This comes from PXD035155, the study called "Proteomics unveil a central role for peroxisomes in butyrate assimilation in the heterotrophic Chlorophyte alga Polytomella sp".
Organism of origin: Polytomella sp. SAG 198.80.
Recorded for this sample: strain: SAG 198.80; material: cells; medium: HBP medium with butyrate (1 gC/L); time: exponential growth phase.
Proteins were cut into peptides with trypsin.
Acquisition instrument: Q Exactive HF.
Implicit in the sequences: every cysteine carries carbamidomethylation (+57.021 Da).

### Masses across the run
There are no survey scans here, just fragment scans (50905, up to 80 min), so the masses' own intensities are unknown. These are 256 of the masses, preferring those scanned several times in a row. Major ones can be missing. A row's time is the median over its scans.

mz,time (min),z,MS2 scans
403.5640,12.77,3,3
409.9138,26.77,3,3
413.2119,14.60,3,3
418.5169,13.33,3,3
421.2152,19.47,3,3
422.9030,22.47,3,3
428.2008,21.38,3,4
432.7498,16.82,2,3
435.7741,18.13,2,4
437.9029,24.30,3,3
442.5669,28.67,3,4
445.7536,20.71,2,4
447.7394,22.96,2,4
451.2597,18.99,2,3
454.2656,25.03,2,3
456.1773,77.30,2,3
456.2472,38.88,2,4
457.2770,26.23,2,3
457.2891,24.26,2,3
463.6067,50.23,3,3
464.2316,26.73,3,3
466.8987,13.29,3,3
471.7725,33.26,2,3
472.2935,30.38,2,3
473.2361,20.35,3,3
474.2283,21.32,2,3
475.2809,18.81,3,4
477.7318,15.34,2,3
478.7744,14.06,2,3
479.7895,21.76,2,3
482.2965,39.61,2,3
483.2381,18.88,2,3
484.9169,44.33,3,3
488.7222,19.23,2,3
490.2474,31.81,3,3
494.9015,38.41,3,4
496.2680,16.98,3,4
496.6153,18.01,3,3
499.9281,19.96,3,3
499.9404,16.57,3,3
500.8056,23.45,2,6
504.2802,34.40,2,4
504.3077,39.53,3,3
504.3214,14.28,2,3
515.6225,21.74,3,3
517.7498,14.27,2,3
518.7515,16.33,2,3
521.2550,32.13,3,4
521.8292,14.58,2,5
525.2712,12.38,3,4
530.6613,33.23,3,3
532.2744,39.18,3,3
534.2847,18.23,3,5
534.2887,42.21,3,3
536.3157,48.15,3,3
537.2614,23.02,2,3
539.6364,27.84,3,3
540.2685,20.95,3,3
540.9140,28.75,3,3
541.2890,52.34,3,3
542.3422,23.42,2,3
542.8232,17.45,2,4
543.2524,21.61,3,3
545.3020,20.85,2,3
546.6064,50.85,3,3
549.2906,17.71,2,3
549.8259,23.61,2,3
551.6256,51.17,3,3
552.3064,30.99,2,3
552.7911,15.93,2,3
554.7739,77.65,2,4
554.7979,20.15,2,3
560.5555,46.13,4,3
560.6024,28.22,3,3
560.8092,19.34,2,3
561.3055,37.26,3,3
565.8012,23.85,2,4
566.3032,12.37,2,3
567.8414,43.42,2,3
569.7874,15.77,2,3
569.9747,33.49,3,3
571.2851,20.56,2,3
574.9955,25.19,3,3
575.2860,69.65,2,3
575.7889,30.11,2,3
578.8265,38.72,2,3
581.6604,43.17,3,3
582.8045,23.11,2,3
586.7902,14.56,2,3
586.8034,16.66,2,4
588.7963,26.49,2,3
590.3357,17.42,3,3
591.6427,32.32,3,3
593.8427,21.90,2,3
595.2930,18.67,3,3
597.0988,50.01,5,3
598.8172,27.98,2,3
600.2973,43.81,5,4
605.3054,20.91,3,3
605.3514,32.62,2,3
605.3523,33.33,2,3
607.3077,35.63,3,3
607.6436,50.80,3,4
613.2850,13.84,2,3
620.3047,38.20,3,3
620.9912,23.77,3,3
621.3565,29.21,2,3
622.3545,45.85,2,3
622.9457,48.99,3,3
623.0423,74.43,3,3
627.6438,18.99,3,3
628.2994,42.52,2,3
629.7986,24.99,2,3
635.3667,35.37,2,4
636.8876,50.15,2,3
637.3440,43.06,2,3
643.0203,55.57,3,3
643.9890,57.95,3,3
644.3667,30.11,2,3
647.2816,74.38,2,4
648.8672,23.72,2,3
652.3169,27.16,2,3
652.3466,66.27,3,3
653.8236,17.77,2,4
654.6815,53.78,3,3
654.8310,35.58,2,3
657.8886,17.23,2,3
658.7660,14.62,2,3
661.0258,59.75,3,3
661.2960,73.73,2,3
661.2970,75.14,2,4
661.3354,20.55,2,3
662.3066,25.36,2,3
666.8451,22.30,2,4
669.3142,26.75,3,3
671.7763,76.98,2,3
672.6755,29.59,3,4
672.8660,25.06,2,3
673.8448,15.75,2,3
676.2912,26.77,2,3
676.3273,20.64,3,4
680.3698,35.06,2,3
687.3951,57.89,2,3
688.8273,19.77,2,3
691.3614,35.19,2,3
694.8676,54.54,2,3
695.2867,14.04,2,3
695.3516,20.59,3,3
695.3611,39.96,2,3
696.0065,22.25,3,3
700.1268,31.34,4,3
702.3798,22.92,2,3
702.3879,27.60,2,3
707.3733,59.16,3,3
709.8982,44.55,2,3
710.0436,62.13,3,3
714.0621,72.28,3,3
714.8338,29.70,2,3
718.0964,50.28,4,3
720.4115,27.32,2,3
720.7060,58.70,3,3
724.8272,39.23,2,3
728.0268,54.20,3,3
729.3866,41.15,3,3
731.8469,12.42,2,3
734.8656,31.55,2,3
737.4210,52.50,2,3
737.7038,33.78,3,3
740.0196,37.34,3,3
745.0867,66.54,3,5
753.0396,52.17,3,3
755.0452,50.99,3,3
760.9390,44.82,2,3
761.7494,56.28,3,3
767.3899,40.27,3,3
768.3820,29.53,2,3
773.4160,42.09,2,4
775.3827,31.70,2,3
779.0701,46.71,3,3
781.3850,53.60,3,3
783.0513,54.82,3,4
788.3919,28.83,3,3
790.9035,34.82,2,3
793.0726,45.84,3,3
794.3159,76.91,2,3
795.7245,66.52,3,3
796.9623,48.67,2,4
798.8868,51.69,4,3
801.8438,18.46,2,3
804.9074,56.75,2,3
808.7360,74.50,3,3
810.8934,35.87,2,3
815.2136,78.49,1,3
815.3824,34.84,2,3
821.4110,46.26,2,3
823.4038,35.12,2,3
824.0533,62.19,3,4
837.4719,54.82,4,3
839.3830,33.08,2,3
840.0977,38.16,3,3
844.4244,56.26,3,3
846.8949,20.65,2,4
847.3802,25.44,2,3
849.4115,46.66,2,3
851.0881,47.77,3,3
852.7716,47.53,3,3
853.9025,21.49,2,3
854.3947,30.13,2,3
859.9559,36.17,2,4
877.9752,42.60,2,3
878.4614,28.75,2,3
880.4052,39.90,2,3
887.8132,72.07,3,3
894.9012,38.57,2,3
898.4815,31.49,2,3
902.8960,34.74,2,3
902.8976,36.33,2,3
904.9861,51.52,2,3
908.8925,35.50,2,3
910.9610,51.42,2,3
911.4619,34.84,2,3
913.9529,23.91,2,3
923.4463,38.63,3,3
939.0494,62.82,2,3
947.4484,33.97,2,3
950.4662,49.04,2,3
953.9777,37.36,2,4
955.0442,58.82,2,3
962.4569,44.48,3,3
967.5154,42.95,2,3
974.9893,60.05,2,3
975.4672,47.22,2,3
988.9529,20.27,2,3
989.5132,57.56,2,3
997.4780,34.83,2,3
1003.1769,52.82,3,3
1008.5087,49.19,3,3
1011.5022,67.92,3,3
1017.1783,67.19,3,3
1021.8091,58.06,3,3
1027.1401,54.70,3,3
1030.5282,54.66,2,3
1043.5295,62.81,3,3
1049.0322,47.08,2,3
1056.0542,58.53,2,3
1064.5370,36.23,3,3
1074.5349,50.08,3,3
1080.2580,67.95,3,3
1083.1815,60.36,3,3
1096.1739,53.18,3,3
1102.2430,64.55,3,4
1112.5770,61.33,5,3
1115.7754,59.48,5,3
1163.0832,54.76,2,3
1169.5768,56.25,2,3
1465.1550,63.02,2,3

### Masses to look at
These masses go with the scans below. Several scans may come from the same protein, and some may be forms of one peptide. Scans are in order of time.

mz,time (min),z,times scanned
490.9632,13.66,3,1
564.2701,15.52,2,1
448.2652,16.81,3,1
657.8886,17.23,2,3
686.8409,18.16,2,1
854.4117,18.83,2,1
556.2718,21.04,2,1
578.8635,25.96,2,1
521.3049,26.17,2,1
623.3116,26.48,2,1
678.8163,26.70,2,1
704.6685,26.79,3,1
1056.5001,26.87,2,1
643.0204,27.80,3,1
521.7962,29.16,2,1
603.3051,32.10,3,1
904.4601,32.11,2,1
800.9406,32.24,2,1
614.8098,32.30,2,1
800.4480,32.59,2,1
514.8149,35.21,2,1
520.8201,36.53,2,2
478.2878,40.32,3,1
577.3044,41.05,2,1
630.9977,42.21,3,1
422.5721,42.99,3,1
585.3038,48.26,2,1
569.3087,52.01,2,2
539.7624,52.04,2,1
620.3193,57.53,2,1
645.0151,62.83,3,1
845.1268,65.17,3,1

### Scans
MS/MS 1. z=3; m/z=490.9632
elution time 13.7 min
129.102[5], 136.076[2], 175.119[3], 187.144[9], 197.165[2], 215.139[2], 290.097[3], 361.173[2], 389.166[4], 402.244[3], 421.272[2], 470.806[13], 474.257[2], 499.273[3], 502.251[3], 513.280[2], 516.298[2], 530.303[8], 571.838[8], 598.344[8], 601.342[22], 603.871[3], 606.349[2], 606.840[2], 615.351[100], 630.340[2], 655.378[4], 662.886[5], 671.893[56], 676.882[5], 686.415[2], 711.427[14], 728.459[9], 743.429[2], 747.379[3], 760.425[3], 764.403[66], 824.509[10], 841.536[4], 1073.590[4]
What each peak is:
- 615.351: y(11)^2
- 671.893: y(12)^2
- 711.427: y(6)-17
- 470.806: y(8)^2
- 824.509: y(7)-17
- 728.459: y(6)
- 598.344: y(5)-17
- 571.838: y(10)^2
- 662.886: y(12)-18^2
- 389.166: internal SSDV
- 841.536: y(7)
- 499.273: y(4)-17
- 290.097: internal SSD
- 175.119: y(1)
- 421.272: y(7)^2
- 630.340: b(6)
- 606.840: y(11)-17^2
- 516.298: y(4)
- 743.429: b(7)
- 606.349: y(11)-18^2
Candidate: KISSDVIIVANRR
How sure: 99%
Likely co-fragmented peptide: TLYAQGGIR (2+, m/z 489.77): b(2) 215.139, y(4) 402.244, y(5) 530.303, y(6) 601.342, y(7) 764.403

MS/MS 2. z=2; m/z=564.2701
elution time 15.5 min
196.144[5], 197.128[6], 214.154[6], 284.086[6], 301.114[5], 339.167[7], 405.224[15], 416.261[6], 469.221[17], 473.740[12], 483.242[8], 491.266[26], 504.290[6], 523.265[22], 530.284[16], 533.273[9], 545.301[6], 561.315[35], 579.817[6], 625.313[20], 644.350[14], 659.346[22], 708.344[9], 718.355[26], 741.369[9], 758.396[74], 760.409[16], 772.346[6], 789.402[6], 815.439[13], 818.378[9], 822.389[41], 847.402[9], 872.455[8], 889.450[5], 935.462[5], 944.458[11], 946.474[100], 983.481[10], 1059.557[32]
What each peak is:
- 822.389: y(7)-64
- 561.315: y(5)-64
- 625.313: y(5)
- 469.221: y(3)
- 405.224: y(3)-64
- 339.167: b(3)-17
- 772.346: y(6)
- 214.154: a(2)
- 504.290: y(4)-64
Candidate: QLNM(ox)GVFM(ox)R
How sure: 90%
Likely co-fragmented peptide: EGDQVVIGECRPLSK (3+, m/z 562.95): y(6) 760.409, y(7) 889.450, y(8) 946.474, y(9) 1059.557

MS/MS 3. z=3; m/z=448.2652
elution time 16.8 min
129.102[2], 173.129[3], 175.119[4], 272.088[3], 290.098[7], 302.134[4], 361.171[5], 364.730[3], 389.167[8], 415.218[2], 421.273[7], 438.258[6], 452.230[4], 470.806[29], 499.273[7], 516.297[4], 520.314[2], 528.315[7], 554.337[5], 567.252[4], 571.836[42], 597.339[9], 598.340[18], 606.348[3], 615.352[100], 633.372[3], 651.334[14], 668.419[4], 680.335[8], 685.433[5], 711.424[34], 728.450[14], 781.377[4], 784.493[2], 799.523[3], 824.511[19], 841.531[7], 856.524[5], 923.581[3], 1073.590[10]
Relative to scan 1, this peptide measures about 128.09 Da lighter. Shared peaks include that scan's y(1), y(4), y(6), y(7), y(7)^2, y(8)^2, y(10)^2 and y(11)^2.
What each peak is:
- 615.352: y(11)^2
- 571.836: y(10)^2
- 711.424: y(6)-17
- 470.806: y(8)^2
- 824.511: y(7)-17
- 598.340: y(5)-17
- 728.450: y(6)
- 389.167: internal SSDV
- 290.098: internal SSD
- 841.531: y(7)
- 528.315: y(9)^2
- 499.273: y(4)-17
- 421.273: y(7)^2
- 302.134: internal SDV
- 175.119: y(1)
- 516.297: y(4)
- 606.348: y(11)-18^2
- 923.581: y(8)-17
- 364.730: y(6)^2
- 173.129: a(2)
- 272.088: internal SSD-18
- 415.218: internal SDVI
Candidate: ISSDVIIVANRR
How sure: 99%

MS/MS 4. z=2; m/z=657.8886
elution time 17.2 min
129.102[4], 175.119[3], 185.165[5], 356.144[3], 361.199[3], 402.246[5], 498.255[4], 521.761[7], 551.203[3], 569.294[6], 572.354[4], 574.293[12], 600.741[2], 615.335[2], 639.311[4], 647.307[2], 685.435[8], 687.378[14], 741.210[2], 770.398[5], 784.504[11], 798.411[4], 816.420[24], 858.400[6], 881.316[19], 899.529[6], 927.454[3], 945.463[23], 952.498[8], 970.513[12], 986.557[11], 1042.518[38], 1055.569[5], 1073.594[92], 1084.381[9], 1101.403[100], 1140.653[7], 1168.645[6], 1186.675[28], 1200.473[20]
Compared with scan 1, this peptide measures about 156.11 Da lighter. Recurring here: that scan's y(1). Shifted by that mass: scan 1's y(6) to 572.354 (y(5) here), y(7) to 685.435 (y(6) here).
What each peak is:
- 1073.594: y(10)
- 1186.675: y(11)
- 784.504: y(7)
- 986.557: y(9)
- 685.435: y(6)
- 1140.653: b(11)
- 899.529: y(8)
- 572.354: y(5)
- 175.119: y(1)
Candidate: KISSDVIIVANR
How sure: 99%

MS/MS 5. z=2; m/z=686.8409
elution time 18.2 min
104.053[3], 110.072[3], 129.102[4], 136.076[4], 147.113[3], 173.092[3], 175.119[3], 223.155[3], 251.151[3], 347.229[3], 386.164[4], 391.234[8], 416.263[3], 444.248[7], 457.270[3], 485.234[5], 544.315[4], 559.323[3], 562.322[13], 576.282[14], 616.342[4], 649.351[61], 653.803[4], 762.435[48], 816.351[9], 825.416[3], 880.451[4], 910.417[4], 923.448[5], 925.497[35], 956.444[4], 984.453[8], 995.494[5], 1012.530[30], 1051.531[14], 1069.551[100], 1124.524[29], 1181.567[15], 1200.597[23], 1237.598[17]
What each peak is:
- 1069.551: y(10)
- 649.351: y(6)
- 762.435: y(7)
- 925.497: y(8)
- 1012.530: y(9)
- 1200.597: y(11)
- 1051.531: y(10)-18
- 562.322: y(5)
- 995.494: y(9)-17
- 136.076: immonium Y
- 129.102: y(1)-18
- 104.053: immonium M
- 147.113: y(1)
- 173.092: b(2)
- 347.229: y(3)
Candidate: ATMGSYISSQTVK
How sure: 99%

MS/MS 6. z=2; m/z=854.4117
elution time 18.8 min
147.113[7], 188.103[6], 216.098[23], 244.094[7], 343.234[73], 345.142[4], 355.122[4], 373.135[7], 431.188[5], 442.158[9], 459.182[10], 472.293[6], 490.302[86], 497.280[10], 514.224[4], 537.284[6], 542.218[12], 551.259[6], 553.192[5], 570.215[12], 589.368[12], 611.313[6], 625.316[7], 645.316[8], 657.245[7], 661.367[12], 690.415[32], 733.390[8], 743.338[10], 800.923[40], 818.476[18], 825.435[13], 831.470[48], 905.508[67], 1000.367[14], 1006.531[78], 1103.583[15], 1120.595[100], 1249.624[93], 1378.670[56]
What each peak is:
- 1120.595: y(10)
- 1249.624: y(11)
- 490.302: y(4)
- 343.234: y(3)
- 905.508: y(8)
- 1378.670: y(12)
- 690.415: y(6)
- 216.098: b(2)
- 818.476: y(7)
- 1103.583: y(10)-17
- 589.368: y(5)
- 570.215: b(5)-18
- 459.182: b(4)
- 442.158: b(4)-17
- 244.094: internal NE
- 373.135: internal NEE
- 625.316: y(11)^2
- 147.113: y(1)
- 188.103: a(2)
- 472.293: y(4)-18
- 431.188: a(4)
- 345.142: internal TNE
- 355.122: internal NEE-18
Candidate: NTNEENTSQTVFPVK
How sure: 99%

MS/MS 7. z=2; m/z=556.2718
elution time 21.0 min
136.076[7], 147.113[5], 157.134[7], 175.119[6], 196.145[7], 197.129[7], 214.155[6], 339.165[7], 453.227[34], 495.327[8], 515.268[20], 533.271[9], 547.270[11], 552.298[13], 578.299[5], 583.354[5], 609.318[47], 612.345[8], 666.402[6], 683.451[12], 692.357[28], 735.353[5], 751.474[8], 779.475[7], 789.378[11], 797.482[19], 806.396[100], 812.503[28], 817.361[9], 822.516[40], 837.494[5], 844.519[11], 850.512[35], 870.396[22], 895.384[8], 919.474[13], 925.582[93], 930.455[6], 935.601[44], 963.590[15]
What each peak is:
- 806.396: y(7)-64
- 609.318: y(5)
- 453.227: y(3)
- 692.357: y(6)-64
- 870.396: y(7)
- 552.298: y(4)
- 547.270: precursor-18^2
- 339.165: b(3)-17
- 175.119: y(1)
- 214.155: a(2)
Candidate: QLNM(ox)GVFMR
How sure: 99%
Likely co-fragmented peptide: ALLERPGLLK (2+, m/z 555.36): y(1) 147.113, b(5) 583.354, y(7) 812.503, b(8) 850.512, y(8) 925.582

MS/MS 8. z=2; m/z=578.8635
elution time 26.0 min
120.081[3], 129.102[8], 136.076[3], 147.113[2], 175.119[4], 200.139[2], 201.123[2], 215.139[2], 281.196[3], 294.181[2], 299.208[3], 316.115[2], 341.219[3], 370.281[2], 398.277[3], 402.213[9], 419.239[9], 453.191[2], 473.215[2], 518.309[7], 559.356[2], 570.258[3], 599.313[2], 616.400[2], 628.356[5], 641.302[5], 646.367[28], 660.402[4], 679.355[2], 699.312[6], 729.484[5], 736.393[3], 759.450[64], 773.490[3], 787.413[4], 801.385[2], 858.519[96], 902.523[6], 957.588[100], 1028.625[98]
What each peak is:
- 957.588: y(8)
- 1028.625: y(9)
- 858.519: y(7)
- 759.450: y(6)
- 646.367: y(5)
- 419.239: y(3)
- 402.213: y(3)-17
- 518.309: y(4)
- 175.119: y(1)
- 281.196: b(3)-18
- 398.277: b(4)
- 299.208: b(3)
- 120.081: immonium F
- 341.219: internal VIQ
- 200.139: b(2)
- 370.281: a(4)
Candidate: KAVVIQVPFR
How sure: 99%

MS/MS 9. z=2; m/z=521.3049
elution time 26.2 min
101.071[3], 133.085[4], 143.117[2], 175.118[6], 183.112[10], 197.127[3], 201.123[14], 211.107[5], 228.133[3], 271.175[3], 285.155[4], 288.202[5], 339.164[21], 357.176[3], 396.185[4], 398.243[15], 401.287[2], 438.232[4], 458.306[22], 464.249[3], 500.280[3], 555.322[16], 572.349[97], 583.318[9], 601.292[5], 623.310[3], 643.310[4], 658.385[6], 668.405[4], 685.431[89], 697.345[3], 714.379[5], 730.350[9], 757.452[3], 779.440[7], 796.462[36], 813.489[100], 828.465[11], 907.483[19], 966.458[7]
What each peak is:
- 813.489: y(7)
- 572.349: y(5)
- 685.431: y(6)
- 796.462: y(7)-17
- 458.306: y(4)
- 339.164: b(3)-18
- 555.322: y(5)-17
- 201.123: a(2)
- 175.118: y(1)
- 211.107: b(2)-18
- 288.202: y(2)
- 668.405: y(6)-17
- 285.155: internal ING
- 271.175: y(2)-17
- 228.133: internal VQ
- 357.176: b(3)
- 101.071: immonium Q
- 623.310: b(6)-18
- 401.287: y(3)
Candidate: EVQINGLIR
How sure: 99%

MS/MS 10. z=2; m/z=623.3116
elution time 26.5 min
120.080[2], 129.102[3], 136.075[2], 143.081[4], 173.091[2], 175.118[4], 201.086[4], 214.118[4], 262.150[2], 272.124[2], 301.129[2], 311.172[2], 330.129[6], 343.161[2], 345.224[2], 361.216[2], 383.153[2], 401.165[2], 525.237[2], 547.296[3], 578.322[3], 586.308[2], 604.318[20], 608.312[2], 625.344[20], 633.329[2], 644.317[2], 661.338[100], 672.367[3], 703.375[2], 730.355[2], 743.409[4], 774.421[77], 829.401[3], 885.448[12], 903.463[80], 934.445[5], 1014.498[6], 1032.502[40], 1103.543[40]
What each peak is:
- 661.338: y(6)
- 903.463: y(8)
- 774.421: y(7)
- 1032.502: y(9)
- 1103.543: y(10)
- 604.318: y(5)
- 885.448: y(8)-18
- 1014.498: y(9)-18
- 330.129: internal AEE
- 143.081: b(2)
- 201.086: internal AE
- 175.118: y(1)
- 214.118: b(3)
- 547.296: y(4)
- 361.216: y(3)
- 262.150: y(2)
- 343.161: b(4)
- 644.317: y(6)-17
- 301.129: internal GGW
- 401.165: internal AAEE
- 272.124: internal AAE
- 173.091: internal AE-28
- 586.308: y(5)-18
Candidate: AAAEELGGWVSR
How sure: 99%

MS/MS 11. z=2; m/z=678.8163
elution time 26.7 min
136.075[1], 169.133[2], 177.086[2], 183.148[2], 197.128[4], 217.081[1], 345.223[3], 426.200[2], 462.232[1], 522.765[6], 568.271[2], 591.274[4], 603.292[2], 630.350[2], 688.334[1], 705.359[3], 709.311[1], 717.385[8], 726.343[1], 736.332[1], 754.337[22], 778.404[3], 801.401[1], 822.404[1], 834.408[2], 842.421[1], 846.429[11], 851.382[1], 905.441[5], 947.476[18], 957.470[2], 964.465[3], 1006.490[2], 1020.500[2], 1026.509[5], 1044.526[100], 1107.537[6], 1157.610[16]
What each peak is:
- 754.337: b(6)
- 591.274: b(5)
- 964.465: b(8)
- 603.292: y(6)
- 177.086: y(2)
- 426.200: b(7)^2
- 851.382: b(7)
- 726.343: a(6)
- 462.232: b(4)
- 136.075: immonium Y
- 736.332: b(6)-18
Candidate: DAKFEYPISESA
How sure: 99%
Likely co-fragmented peptide: VPIPTESGLDAVR (2+, m/z 677.37): b(2) 197.128, y(3) 345.223, y(6) 630.350, y(7) 717.385, y(8) 846.429, y(9) 947.476, y(10) 1044.526, y(11) 1157.610

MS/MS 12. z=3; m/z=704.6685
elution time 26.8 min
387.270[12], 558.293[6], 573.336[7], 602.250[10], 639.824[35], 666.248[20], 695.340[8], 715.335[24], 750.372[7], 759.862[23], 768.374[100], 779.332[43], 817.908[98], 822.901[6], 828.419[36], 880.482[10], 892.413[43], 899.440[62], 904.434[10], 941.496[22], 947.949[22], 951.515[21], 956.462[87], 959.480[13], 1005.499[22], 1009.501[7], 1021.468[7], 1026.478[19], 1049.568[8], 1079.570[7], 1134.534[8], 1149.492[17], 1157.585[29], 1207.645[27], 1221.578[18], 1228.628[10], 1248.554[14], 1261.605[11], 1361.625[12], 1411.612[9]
What each peak is:
- 768.374: y(12)^2
- 817.908: y(13)^2
- 956.462: y(15)^2
- 899.440: y(14)^2
- 639.824: y(10)^2
- 759.862: y(12)-17^2
- 947.949: y(15)-17^2
- 959.480: y(8)
- 387.270: y(3)
- 1261.605: y(10)-17
- 695.340: y(11)-18^2
- 573.336: y(5)
- 558.293: y(9)^2
Candidate: AENYVQEYREQEADLVR
How sure: 99%
Likely co-fragmented peptide: LASELLLNDM(ox)DR (2+, m/z 703.35): y(5) 666.248, y(6) 779.332, y(7) 892.413, y(8) 1005.499, y(10) 1221.578

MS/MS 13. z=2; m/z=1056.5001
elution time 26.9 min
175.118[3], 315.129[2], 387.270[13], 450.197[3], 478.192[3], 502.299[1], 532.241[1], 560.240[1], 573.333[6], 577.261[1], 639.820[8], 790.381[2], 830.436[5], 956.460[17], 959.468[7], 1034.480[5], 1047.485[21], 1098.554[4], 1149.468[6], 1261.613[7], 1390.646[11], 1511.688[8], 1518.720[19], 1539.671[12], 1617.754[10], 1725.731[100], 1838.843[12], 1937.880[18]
Same neutral mass as scan 12, in a different charge state and at about the same time. The peaks in common include that scan's y(3), y(5), y(8), y(10)^2 and y(15)^2.
What each peak is:
- 1725.731: b(14)
- 1047.485: precursor-18^2
- 1518.720: y(12)-17
- 1937.880: b(16)
- 956.460: y(15)^2
- 387.270: y(3)
- 1539.671: b(12)
- 1390.646: y(11)-17
- 639.820: y(10)^2
- 1261.613: y(10)-17
- 959.468: y(8)
- 573.333: y(5)
- 830.436: y(7)
- 1098.554: y(9)-17
- 450.197: a(4)
- 478.192: b(4)
- 175.118: y(1)
- 315.129: b(3)
- 502.299: y(4)
- 577.261: b(5)
Candidate: AENYVQEYREQEADLVR
How sure: 99%

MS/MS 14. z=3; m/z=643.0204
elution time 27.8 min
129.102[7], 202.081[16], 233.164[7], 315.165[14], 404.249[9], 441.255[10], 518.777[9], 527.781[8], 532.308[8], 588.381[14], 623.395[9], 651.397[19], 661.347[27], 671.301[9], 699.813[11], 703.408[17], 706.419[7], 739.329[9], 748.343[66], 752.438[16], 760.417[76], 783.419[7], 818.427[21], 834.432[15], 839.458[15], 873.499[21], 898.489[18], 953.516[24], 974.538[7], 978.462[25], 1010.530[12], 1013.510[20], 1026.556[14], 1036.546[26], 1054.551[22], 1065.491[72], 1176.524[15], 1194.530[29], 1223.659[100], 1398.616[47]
What each peak is:
- 760.417: y(7)
- 661.347: y(6)
- 1036.546: b(10)-18
- 953.516: b(9)
- 1054.551: b(10)
- 873.499: y(8)
- 651.397: b(6)
- 752.438: b(7)
- 839.458: b(8)
- 441.255: b(4)
- 623.395: a(6)
- 404.249: y(4)
- 518.777: b(10)-18^2
- 532.308: y(5)
- 527.781: b(10)^2
- 974.538: y(9)
- 129.102: y(1)-18
Candidate: GNRIPLTSNTIVEQSLGK
How sure: 90%

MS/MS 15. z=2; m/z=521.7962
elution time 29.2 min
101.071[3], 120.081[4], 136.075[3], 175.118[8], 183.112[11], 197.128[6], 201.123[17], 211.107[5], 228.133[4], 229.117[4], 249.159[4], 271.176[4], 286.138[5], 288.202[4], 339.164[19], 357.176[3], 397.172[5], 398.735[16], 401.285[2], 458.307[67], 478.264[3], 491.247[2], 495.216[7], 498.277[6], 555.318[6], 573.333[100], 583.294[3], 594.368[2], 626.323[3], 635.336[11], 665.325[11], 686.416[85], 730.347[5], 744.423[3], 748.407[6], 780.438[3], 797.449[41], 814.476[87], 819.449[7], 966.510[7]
Compared with scan 9, the neutral mass is about 0.98 Da heavier. Recurring here: scan 9's b(3), y(1), y(2), y(3) and y(4). Moved by the same mass: scan 9's y(5) to 573.333, y(6) to 686.416, y(7) to 814.476.
What each peak is:
- 573.333: y(5)
- 814.476: y(7)
- 686.416: y(6)
- 458.307: y(4)
- 797.449: y(7)-17
- 339.164: b(3)-18
- 201.123: a(2)
- 175.118: y(1)
- 286.138: internal IN(deam)G
- 211.107: b(2)-18
- 288.202: y(2)
- 271.176: y(2)-17
- 229.117: b(2)
- 228.133: internal VQ
- 357.176: b(3)
- 101.071: immonium Q
- 401.285: y(3)
Candidate: EVQIN(deam)GLIR
How sure: 99%

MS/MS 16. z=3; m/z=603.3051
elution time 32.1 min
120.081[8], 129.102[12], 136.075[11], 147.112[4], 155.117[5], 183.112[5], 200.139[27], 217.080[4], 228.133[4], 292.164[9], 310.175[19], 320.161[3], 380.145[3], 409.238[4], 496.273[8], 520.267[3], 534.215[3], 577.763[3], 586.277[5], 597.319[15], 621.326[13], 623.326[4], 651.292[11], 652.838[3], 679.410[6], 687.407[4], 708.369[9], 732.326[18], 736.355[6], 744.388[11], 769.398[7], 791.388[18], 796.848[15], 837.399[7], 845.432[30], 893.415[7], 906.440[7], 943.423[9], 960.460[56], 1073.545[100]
What each peak is:
- 1073.545: y(9)
- 960.460: y(8)
- 845.432: y(7)
- 200.139: a(2)
- 310.175: y(2)
- 597.319: y(5)
- 129.102: y(1)-18
- 744.388: y(6)
- 136.075: immonium Y
- 292.164: y(2)-18
- 496.273: y(4)
- 120.081: immonium F
- 147.112: y(1)
- 409.238: y(3)
- 217.080: internal SE
- 228.133: b(2)
- 380.145: internal SEY
Candidate: NISEYKLDTFTSVYK
How sure: 99%

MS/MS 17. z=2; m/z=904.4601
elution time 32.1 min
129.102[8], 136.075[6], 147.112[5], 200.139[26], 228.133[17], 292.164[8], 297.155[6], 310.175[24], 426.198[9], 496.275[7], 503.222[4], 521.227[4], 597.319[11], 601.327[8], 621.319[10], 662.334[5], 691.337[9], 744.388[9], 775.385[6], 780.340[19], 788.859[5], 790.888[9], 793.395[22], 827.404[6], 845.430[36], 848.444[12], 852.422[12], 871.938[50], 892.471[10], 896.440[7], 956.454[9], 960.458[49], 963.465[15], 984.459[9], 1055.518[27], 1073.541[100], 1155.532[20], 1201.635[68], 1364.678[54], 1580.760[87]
The same neutral mass as scan 16, in a different charge state and at about the same time. The peaks in common include scan 16's y(1), y(2), y(4), y(5), y(6), y(7), y(8) and y(9).
What each peak is:
- 1073.541: y(9)
- 1580.760: y(13)
- 1201.635: y(10)
- 1364.678: y(11)
- 960.458: y(8)
- 845.430: y(7)
- 1055.518: y(9)-18
- 200.139: a(2)
- 310.175: y(2)
- 228.133: b(2)
- 963.465: b(8)
- 848.444: b(7)
- 597.319: y(5)
- 426.198: b(4)-18
- 790.888: y(13)^2
- 744.388: y(6)
- 691.337: b(12)-18^2
- 601.327: y(10)^2
- 292.164: y(2)-18
- 129.102: y(1)-18
- 496.275: y(4)
- 136.075: immonium Y
- 297.155: b(3)-18
- 147.112: y(1)
Candidate: NISEYKLDTFTSVYK
How sure: 99%

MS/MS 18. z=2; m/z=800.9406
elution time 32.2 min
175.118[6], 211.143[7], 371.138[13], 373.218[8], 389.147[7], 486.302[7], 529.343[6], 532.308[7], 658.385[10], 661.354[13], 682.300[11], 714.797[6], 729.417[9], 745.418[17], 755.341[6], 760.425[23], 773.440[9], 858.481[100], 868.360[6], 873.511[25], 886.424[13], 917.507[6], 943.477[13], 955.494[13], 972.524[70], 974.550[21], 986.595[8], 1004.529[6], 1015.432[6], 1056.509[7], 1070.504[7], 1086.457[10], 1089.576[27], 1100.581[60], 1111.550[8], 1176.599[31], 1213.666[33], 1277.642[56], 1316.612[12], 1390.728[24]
Against scan 14, this peptide measures about 326.17 Da lighter. Shared peaks include scan 14's y(5), y(6), y(7), y(8) and y(9).
What each peak is:
- 1277.642: y(12)
- 1176.599: y(11)
- 1089.576: y(10)
- 873.511: y(8)
- 1390.728: y(13)
- 760.425: y(7)
- 974.550: y(9)
- 661.354: y(6)
- 532.308: y(5)
- 211.143: b(2)
Candidate: IPLTSN(deam)TIVEQSLGK
How sure: 99%

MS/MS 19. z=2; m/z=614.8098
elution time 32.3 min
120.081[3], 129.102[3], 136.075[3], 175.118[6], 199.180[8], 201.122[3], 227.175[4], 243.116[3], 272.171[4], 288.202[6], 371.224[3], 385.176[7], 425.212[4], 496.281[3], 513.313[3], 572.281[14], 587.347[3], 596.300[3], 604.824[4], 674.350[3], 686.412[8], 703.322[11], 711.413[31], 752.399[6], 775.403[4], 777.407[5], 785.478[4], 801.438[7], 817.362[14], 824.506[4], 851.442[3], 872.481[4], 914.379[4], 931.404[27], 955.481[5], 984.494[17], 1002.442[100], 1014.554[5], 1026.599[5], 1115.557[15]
What each peak is:
- 1002.442: y(8)
- 931.404: y(7)
- 817.362: y(6)
- 572.281: y(4)
- 703.322: y(5)
- 199.180: a(2)
- 175.118: y(1)
- 425.212: y(3)
- 227.175: b(2)
- 914.379: y(7)-17
- 120.081: immonium F
- 136.075: immonium Y
Candidate: LLANNMFSYR
How sure: 99%

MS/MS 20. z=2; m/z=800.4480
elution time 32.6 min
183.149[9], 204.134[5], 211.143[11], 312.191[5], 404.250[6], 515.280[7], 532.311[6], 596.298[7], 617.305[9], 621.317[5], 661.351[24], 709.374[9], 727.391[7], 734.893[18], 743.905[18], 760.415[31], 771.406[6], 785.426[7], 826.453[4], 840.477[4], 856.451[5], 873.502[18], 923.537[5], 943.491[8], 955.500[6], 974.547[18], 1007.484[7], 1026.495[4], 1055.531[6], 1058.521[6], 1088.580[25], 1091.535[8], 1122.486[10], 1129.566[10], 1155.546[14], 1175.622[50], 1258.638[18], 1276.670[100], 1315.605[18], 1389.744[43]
Relative to scan 18, this peptide measures about 0.99 Da lighter. The peaks in common include that scan's b(2), y(5), y(6), y(7), y(8) and y(9). Shifted by that mass: that scan's y(10) to 1088.580, y(11) to 1175.622, y(12) to 1276.670, y(13) to 1389.744.
What each peak is:
- 1276.670: y(12)
- 1175.622: y(11)
- 1389.744: y(13)
- 760.415: y(7)
- 1088.580: y(10)
- 661.351: y(6)
- 974.547: y(9)
- 873.502: y(8)
- 734.893: y(14)-18^2
- 743.905: y(14)^2
- 211.143: b(2)
- 183.149: a(2)
- 727.391: b(7)
- 515.280: y(5)-17
- 404.250: y(4)
- 532.311: y(5)
- 312.191: internal PLT
- 204.134: y(2)
- 840.477: b(8)
Candidate: IPLTSNTIVEQSLGK
How sure: 99%

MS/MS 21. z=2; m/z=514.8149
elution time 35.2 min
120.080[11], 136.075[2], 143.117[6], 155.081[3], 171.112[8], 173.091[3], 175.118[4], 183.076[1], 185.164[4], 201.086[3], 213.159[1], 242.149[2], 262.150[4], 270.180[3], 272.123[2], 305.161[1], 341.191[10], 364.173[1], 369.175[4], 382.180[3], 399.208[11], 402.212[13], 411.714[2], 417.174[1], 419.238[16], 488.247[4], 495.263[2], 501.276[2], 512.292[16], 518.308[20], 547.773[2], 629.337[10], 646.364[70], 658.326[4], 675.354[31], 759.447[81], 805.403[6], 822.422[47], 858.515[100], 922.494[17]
Against scan 8, the neutral mass is about 128.10 Da lighter. The peaks in common include scan 8's y(1), y(3), y(4), y(5), y(6) and y(7). Moved by the same mass: that scan's b(3) to 171.112 (b(2) here), b(4) to 270.180 (b(3) here).
What each peak is:
- 858.515: y(7)
- 759.447: y(6)
- 646.364: y(5)
- 518.308: y(4)
- 419.238: y(3)
- 402.212: y(3)-17
- 120.080: immonium F
- 629.337: y(5)-17
- 171.112: b(2)
- 143.117: a(2)
- 175.118: y(1)
- 185.164: internal VI-28
- 270.180: b(3)
- 242.149: internal IQ
- 501.276: y(4)-17
- 213.159: internal VI
- 305.161: y(2)-17
Candidate: AVVIQVPFR
How sure: 99%
Likely co-fragmented peptide: EAFPGDVFYLHSR (3+, m/z 513.25): b(2) 201.086, y(2) 262.150, y(3) 399.208, y(4) 512.292, y(5) 675.354, y(6) 822.422

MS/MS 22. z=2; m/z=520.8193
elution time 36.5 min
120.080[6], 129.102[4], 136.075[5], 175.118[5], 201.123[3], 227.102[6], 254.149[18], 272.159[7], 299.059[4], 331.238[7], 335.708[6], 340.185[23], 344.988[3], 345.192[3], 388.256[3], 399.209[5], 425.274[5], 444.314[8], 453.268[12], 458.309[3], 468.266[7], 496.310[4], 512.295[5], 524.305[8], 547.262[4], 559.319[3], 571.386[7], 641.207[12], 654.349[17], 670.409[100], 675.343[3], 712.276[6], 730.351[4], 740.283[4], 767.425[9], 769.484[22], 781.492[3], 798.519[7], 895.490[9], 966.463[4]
What each peak is:
- 670.409: y(6)
- 340.185: internal PEL
- 769.484: y(7)
- 254.149: b(3)-18
- 453.268: internal PELL
- 524.305: internal PELLA
- 444.314: y(4)
- 272.159: b(3)
- 227.102: internal PE
- 335.708: y(6)^2
- 129.102: y(1)-18
- 201.123: y(2)-17
Candidate: ASLVPELLAK
How sure: 90%

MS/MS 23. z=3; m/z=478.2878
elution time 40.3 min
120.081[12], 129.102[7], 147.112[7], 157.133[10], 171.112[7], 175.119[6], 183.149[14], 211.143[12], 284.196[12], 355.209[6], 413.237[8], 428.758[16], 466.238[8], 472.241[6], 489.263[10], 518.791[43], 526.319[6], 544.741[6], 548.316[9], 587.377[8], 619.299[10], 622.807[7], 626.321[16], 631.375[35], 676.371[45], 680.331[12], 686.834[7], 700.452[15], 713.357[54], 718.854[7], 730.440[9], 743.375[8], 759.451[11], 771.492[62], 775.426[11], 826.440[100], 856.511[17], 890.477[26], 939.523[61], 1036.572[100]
What each peak is:
- 826.440: y(7)
- 1036.572: y(9)
- 939.523: y(8)
- 713.357: y(6)
- 676.371: internal PLLSHQ
- 518.791: y(9)^2
- 626.321: y(5)
- 183.149: internal IP-28
- 211.143: internal IP
- 284.196: b(3)
- 489.263: y(4)
- 548.316: internal PLLSH
- 466.238: internal LSHQ
- 171.112: b(2)
- 147.112: y(1)
- 129.102: y(1)-18
- 472.241: y(4)-17
Candidate: LGLIPLLSHQVDK
How sure: 99%

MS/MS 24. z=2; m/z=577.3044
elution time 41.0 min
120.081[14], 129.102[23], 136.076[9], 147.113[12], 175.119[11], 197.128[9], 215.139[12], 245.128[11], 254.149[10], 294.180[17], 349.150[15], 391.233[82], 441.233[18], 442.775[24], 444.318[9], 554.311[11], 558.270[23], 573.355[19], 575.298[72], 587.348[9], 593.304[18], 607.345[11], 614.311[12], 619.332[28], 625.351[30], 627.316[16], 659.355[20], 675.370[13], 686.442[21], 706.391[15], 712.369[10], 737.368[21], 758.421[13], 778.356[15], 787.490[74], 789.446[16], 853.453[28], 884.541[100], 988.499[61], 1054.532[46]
What each peak is:
- 391.233: y(3)
- 575.298: y(4)-18
- 1054.532: y(8)
- 853.453: y(6)
- 129.102: y(1)-18
- 593.304: y(4)
- 294.180: y(2)
- 706.391: y(5)
- 349.150: internal SNF
- 120.081: immonium F
- 147.113: y(1)
Candidate: VSNFLW(ox)PFK
How sure: 75%

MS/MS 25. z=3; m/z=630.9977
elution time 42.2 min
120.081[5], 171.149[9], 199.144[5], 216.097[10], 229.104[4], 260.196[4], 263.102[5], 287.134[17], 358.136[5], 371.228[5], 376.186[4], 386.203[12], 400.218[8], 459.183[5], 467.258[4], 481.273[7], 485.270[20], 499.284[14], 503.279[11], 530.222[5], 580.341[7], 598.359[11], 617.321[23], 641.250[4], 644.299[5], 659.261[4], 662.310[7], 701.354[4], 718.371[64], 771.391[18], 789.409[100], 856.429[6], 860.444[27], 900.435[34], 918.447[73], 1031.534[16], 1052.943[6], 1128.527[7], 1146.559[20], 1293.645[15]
What each peak is:
- 789.409: y(7)
- 918.447: y(8)
- 718.371: y(6)
- 900.435: y(8)-18
- 860.444: b(8)
- 617.321: y(5)
- 1146.559: y(10)
- 485.270: b(5)
- 771.391: y(7)-18
- 287.134: internal SQA
- 1031.534: y(9)
- 1293.645: y(11)
- 386.203: y(7)-18^2
- 503.279: y(4)
- 598.359: b(6)
- 216.097: internal SQ
- 171.149: a(2)
- 400.218: internal SQAL
- 580.341: b(6)-18
- 263.102: internal FD
- 459.183: internal TNNE
- 199.144: b(2)
- 371.228: y(3)-18
- 120.081: immonium F
- 358.136: internal NNE
- 376.186: internal LFD
- 467.258: b(5)-18
- 701.354: y(6)-17
- 260.196: y(2)
Candidate: VVSQALFDLEATNNELK
How sure: 99%

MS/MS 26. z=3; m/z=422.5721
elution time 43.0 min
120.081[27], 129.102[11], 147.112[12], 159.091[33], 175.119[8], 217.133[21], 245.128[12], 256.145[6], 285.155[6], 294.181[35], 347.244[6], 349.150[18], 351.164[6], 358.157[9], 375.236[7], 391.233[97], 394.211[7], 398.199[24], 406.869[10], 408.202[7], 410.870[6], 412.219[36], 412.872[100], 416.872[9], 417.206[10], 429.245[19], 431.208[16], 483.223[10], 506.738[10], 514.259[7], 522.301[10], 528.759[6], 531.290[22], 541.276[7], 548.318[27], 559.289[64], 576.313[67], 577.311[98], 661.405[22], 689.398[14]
What each peak is:
- 577.311: y(4)
- 391.233: y(3)
- 576.313: b(5)
- 559.289: b(5)-17
- 412.219: b(4)-17
- 294.181: y(2)
- 159.091: immonium W
- 120.081: immonium F
- 548.318: a(5)
- 661.405: a(6)
- 217.133: internal PF-28
- 429.245: b(4)
- 349.150: internal SNF
- 431.208: internal WPF
- 689.398: b(6)
- 245.128: internal PF
- 147.112: y(1)
- 129.102: y(1)-18
Candidate: KVSNFLWPFK
How sure: 99%

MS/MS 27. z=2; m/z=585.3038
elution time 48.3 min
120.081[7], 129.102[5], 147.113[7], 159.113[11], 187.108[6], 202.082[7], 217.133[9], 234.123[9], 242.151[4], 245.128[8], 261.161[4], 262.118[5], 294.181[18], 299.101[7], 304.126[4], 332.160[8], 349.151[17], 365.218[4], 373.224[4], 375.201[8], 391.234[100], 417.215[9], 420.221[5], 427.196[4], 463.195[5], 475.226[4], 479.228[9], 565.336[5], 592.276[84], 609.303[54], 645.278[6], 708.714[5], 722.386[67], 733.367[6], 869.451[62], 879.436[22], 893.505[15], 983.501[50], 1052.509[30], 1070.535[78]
Compared with scan 26, this peptide measures about 96.10 Da lighter. The peaks in common include scan 26's y(1), y(2) and y(3).
What each peak is:
- 391.234: y(3)
- 592.276: y(4)-17
- 1070.535: y(8)
- 722.386: y(5)
- 869.451: y(6)
- 609.303: y(4)
- 983.501: y(7)
- 1052.509: y(8)-18
- 294.181: y(2)
- 349.151: internal SNF
- 159.113: a(2)
- 479.228: internal FLW(diox)
- 234.123: internal NF-28
- 217.133: internal PF-28
- 332.160: internal LW(diox)
- 245.128: internal PF
- 375.201: internal NFL
- 147.113: y(1)
- 202.082: internal SN
- 120.081: immonium F
- 187.108: b(2)
- 262.118: internal NF
- 463.195: internal W(diox)PF
- 129.102: y(1)-18
- 373.224: y(3)-18
- 261.161: internal FL
Candidate: VSNFLW(diox)PFK
How sure: 90%

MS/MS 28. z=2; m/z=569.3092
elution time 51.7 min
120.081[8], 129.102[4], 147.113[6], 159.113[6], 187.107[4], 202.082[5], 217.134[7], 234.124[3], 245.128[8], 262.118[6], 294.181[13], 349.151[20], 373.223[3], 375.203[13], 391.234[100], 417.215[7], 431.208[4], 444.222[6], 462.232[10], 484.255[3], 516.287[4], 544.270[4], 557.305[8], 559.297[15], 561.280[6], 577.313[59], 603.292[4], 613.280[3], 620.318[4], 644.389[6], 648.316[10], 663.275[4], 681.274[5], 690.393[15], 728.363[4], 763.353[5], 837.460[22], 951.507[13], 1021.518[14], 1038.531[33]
Relative to scan 27, this peptide measures about 31.99 Da lighter. Recurring here: scan 27's b(2), y(1), y(2) and y(3). Shifted by that mass: that scan's y(4) to 577.313, y(5) to 690.393, y(6) to 837.460, y(7) to 951.507, y(8) to 1038.531.
What each peak is:
- 391.234: y(3)
- 577.313: y(4)
- 1038.531: y(8)
- 837.460: y(6)
- 349.151: internal SNF
- 690.393: y(5)
- 1021.518: y(8)-17
- 375.203: internal NFL
- 294.181: y(2)
- 951.507: y(7)
- 462.232: internal SNFL
- 120.081: immonium F
- 245.128: internal PF
- 217.134: internal PF-28
- 561.280: internal NFLW
- 147.113: y(1)
- 262.118: internal NF
- 159.113: a(2)
- 202.082: internal SN
- 431.208: internal WPF
- 187.107: b(2)
- 544.270: b(5)-17
- 129.102: y(1)-18
- 373.223: y(3)-18
- 234.124: internal NF-28
Candidate: VSNFLWPFK
How sure: 99%

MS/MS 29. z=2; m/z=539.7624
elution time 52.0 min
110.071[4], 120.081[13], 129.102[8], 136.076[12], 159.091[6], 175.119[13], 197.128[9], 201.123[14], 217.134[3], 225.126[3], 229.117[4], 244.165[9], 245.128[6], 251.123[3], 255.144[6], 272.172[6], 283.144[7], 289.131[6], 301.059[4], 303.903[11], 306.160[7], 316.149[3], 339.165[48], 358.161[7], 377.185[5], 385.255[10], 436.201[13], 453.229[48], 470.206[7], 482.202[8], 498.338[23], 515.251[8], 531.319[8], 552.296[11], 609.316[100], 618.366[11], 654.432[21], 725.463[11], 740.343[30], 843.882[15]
Compared with scan 7, this peptide measures about 33.02 Da lighter. Shared peaks include that scan's y(1), y(3), y(4) and y(5).
What each peak is:
- 609.316: y(5)
- 453.229: y(3)
- 339.165: b(3)
- 436.201: y(3)-17
- 120.081: immonium F
- 175.119: y(1)
- 552.296: y(4)
- 197.128: a(2)
- 306.160: y(2)
- 470.206: b(4)
- 289.131: y(2)-17
- 225.126: b(2)
Candidate: (pyro)-QLNMGVFMR
How sure: 99%

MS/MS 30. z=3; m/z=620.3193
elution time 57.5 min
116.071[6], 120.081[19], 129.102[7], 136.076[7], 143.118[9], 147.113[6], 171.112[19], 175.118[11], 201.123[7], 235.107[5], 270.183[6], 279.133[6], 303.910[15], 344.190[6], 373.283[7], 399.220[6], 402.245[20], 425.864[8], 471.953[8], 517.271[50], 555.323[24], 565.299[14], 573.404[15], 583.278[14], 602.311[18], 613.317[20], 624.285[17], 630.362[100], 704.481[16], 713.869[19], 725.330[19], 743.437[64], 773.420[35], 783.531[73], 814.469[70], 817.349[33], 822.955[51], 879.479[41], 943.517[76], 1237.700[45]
What each peak is:
- 630.362: y(5)
- 943.517: y(8)
- 814.469: y(7)
- 743.437: y(6)
- 517.271: y(4)
- 817.349: b(8)
- 613.317: y(11)-17^2
- 402.245: y(3)
- 175.118: y(1)
Candidate: ITDTDAAEVEALIDNLR
How sure: 99%

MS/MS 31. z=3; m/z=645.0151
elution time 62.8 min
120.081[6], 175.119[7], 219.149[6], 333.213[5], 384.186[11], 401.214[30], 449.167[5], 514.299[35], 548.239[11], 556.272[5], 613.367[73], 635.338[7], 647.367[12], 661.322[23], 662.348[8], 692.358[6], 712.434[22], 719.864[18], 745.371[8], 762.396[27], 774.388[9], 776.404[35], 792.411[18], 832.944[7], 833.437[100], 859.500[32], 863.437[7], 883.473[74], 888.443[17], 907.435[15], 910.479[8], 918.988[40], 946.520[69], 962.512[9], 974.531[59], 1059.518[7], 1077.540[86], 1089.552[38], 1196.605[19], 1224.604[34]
What each peak is:
- 833.437: y(8)
- 946.520: y(9)
- 514.299: y(10)-18^2
- 762.396: y(7)
- 661.322: b(6)
- 888.443: b(8)
- 647.367: y(6)
- 548.239: b(5)
- 774.388: b(7)
- 745.371: y(7)-17
- 120.081: immonium F
- 219.149: a(2)
- 449.167: internal FADD
- 333.213: y(3)
Candidate: VFADDILNVLADNSLSVK
How sure: 99%

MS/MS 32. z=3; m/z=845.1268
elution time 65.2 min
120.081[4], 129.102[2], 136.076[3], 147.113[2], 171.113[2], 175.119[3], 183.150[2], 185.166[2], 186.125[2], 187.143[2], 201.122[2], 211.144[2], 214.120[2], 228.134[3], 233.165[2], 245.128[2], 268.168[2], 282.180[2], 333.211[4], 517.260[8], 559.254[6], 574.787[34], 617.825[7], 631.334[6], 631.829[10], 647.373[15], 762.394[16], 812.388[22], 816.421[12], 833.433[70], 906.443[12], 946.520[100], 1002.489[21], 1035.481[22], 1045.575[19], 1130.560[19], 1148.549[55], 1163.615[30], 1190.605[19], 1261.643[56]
Against scan 31, the neutral mass is about 600.34 Da heavier. The peaks in common include that scan's y(3), y(6), y(7), y(8) and y(9). Shifted by that mass: that scan's b(5) to 1148.549 (b(10) here), b(6) to 1261.643 (b(11) here).
What each peak is:
- 946.520: y(9)
- 833.433: y(8)
- 1261.643: b(11)
- 1148.549: b(10)
- 574.787: b(10)^2
- 1045.575: y(10)
- 1130.560: b(10)-18
- 762.394: y(7)
- 647.373: y(6)
- 816.421: y(8)-17
- 631.334: b(11)^2
- 333.211: y(3)
- 120.081: immonium F
- 228.134: internal LN
- 245.128: internal PF
- 214.120: internal NV
- 183.150: a(2)
- 211.144: b(2)
- 201.122: internal SL
- 129.102: y(1)-18
- 147.113: y(1)
- 186.125: internal NV-28
Candidate: IPFDKVFADDILNVLADNSLSVK
How sure: 90%

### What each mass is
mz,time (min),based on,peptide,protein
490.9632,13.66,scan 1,KISSDVIIVANRR,40S ribosomal protein S7 (A0A7S0YU64)
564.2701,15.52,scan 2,QLNM(ox)GVFM(ox)R,60S ribosomal protein L7 (A0A7S0YHE6)
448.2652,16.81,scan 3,ISSDVIIVANRR,40S ribosomal protein S7 (A0A7S0YU64)
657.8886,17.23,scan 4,KISSDVIIVANR,40S ribosomal protein S7 (A0A7S0YU64)
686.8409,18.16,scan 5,ATMGSYISSQTVK,Proteasome subunit beta (A0A7S0YSK3)
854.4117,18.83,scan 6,NTNEENTSQTVFPVK,Uncharacterized protein (A0A7S0V208)
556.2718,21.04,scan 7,QLNM(ox)GVFMR,60S ribosomal protein L7 (A0A7S0YHE6)
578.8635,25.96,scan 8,KAVVIQVPFR,40S ribosomal protein S7 (A0A7S0YU64)
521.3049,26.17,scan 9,EVQINGLIR,60S ribosomal protein L7 (A0A7S0YHE6)
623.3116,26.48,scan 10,AAAEELGGWVSR,Uncharacterized protein (A0A7S0V208)
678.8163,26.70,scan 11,DAKFEYPISESA,40S ribosomal protein S7 (A0A7S0YU64)
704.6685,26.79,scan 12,AENYVQEYREQEADLVR,60S ribosomal protein L7 (A0A7S0YHE6)
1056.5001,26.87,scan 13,AENYVQEYREQEADLVR,60S ribosomal protein L7 (A0A7S0YHE6)
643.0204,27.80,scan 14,GNRIPLTSNTIVEQSLGK,60S ribosomal protein L7 (A0A7S0YHE6)
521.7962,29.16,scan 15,EVQIN(deam)GLIR,60S ribosomal protein L7 (A0A7S0YHE6)
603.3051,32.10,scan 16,NISEYKLDTFTSVYK,40S ribosomal protein S7 (A0A7S0YU64)
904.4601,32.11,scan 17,NISEYKLDTFTSVYK,40S ribosomal protein S7 (A0A7S0YU64)
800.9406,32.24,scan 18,IPLTSN(deam)TIVEQSLGK,60S ribosomal protein L7 (A0A7S0YHE6)
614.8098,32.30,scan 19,LLANNMFSYR,Proteasome subunit beta (A0A7S0YSK3)
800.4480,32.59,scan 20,IPLTSNTIVEQSLGK,60S ribosomal protein L7 (A0A7S0YHE6)
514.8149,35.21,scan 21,AVVIQVPFR,40S ribosomal protein S7 (A0A7S0YU64)
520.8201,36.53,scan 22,ASLVPELLAK,60S ribosomal protein L7 (A0A7S0YHE6)
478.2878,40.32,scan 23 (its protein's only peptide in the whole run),LGLIPLLSHQVDK,Plastid-encoded RNA polymerase subunit alpha (A0A7S0YE55) (rests on one peptide)
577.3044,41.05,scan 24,VSNFLW(ox)PFK (uncertain),"60S ribosomal protein L7 (A0A7S0YHE6), if the peptide is right"
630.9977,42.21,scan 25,VVSQALFDLEATNNELK,40S ribosomal protein S7 (A0A7S0YU64)
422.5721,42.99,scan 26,KVSNFLWPFK,60S ribosomal protein L7 (A0A7S0YHE6)
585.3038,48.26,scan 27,VSNFLW(diox)PFK,60S ribosomal protein L7 (A0A7S0YHE6)
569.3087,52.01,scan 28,VSNFLWPFK,60S ribosomal protein L7 (A0A7S0YHE6)
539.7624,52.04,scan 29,(pyro)-QLNMGVFMR,60S ribosomal protein L7 (A0A7S0YHE6)
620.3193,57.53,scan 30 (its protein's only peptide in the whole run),ITDTDAAEVEALIDNLR,Uncharacterized protein (A0A7S0YBV2) (rests on one peptide)
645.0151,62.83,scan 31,VFADDILNVLADNSLSVK,Uncharacterized protein (A0A7S0V208)
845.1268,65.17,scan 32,IPFDKVFADDILNVLADNSLSVK,Uncharacterized protein (A0A7S0V208)

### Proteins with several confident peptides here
- Scans 1, 3, 4, 8, 11, 16, 17, 21 and 25: 8 peptides of 40S ribosomal protein S7 (PPAR00522_LOCUS22298, A0A7S0YU64, Polytomella parva). These scans cover residues 21-37, 58-67, 86-98, 159-173 and 179-190 of its 190 residues.
- Scans 2, 7, 9, 12, 13, 14, 15, 18, 20, 22, 26, 27, 28 and 29: 8 peptides of 60S ribosomal protein L7 (PPAR00522_LOCUS6996, A0A7S0YHE6, Polytomella parva). These scans cover residues 2-11, 45-61, 107-115, 155-172, 194-203 and 228-236 of its 239 residues. Scan 24 may belong here too.
- Scans 5 and 19: 2 peptides of Proteasome subunit beta (PPAR00522_LOCUS21067, A0A7S0YSK3, Polytomella parva). These scans cover residues 79-91 and 141-150 of its 272 residues.
- Scans 6, 10, 31 and 32: 4 peptides of Uncharacterized protein (PPAR00522_LOCUS11504, A0A7S0V208, Polytomella parva). These scans cover residues 43-57, 65-87 and 138-149 of its 238 residues.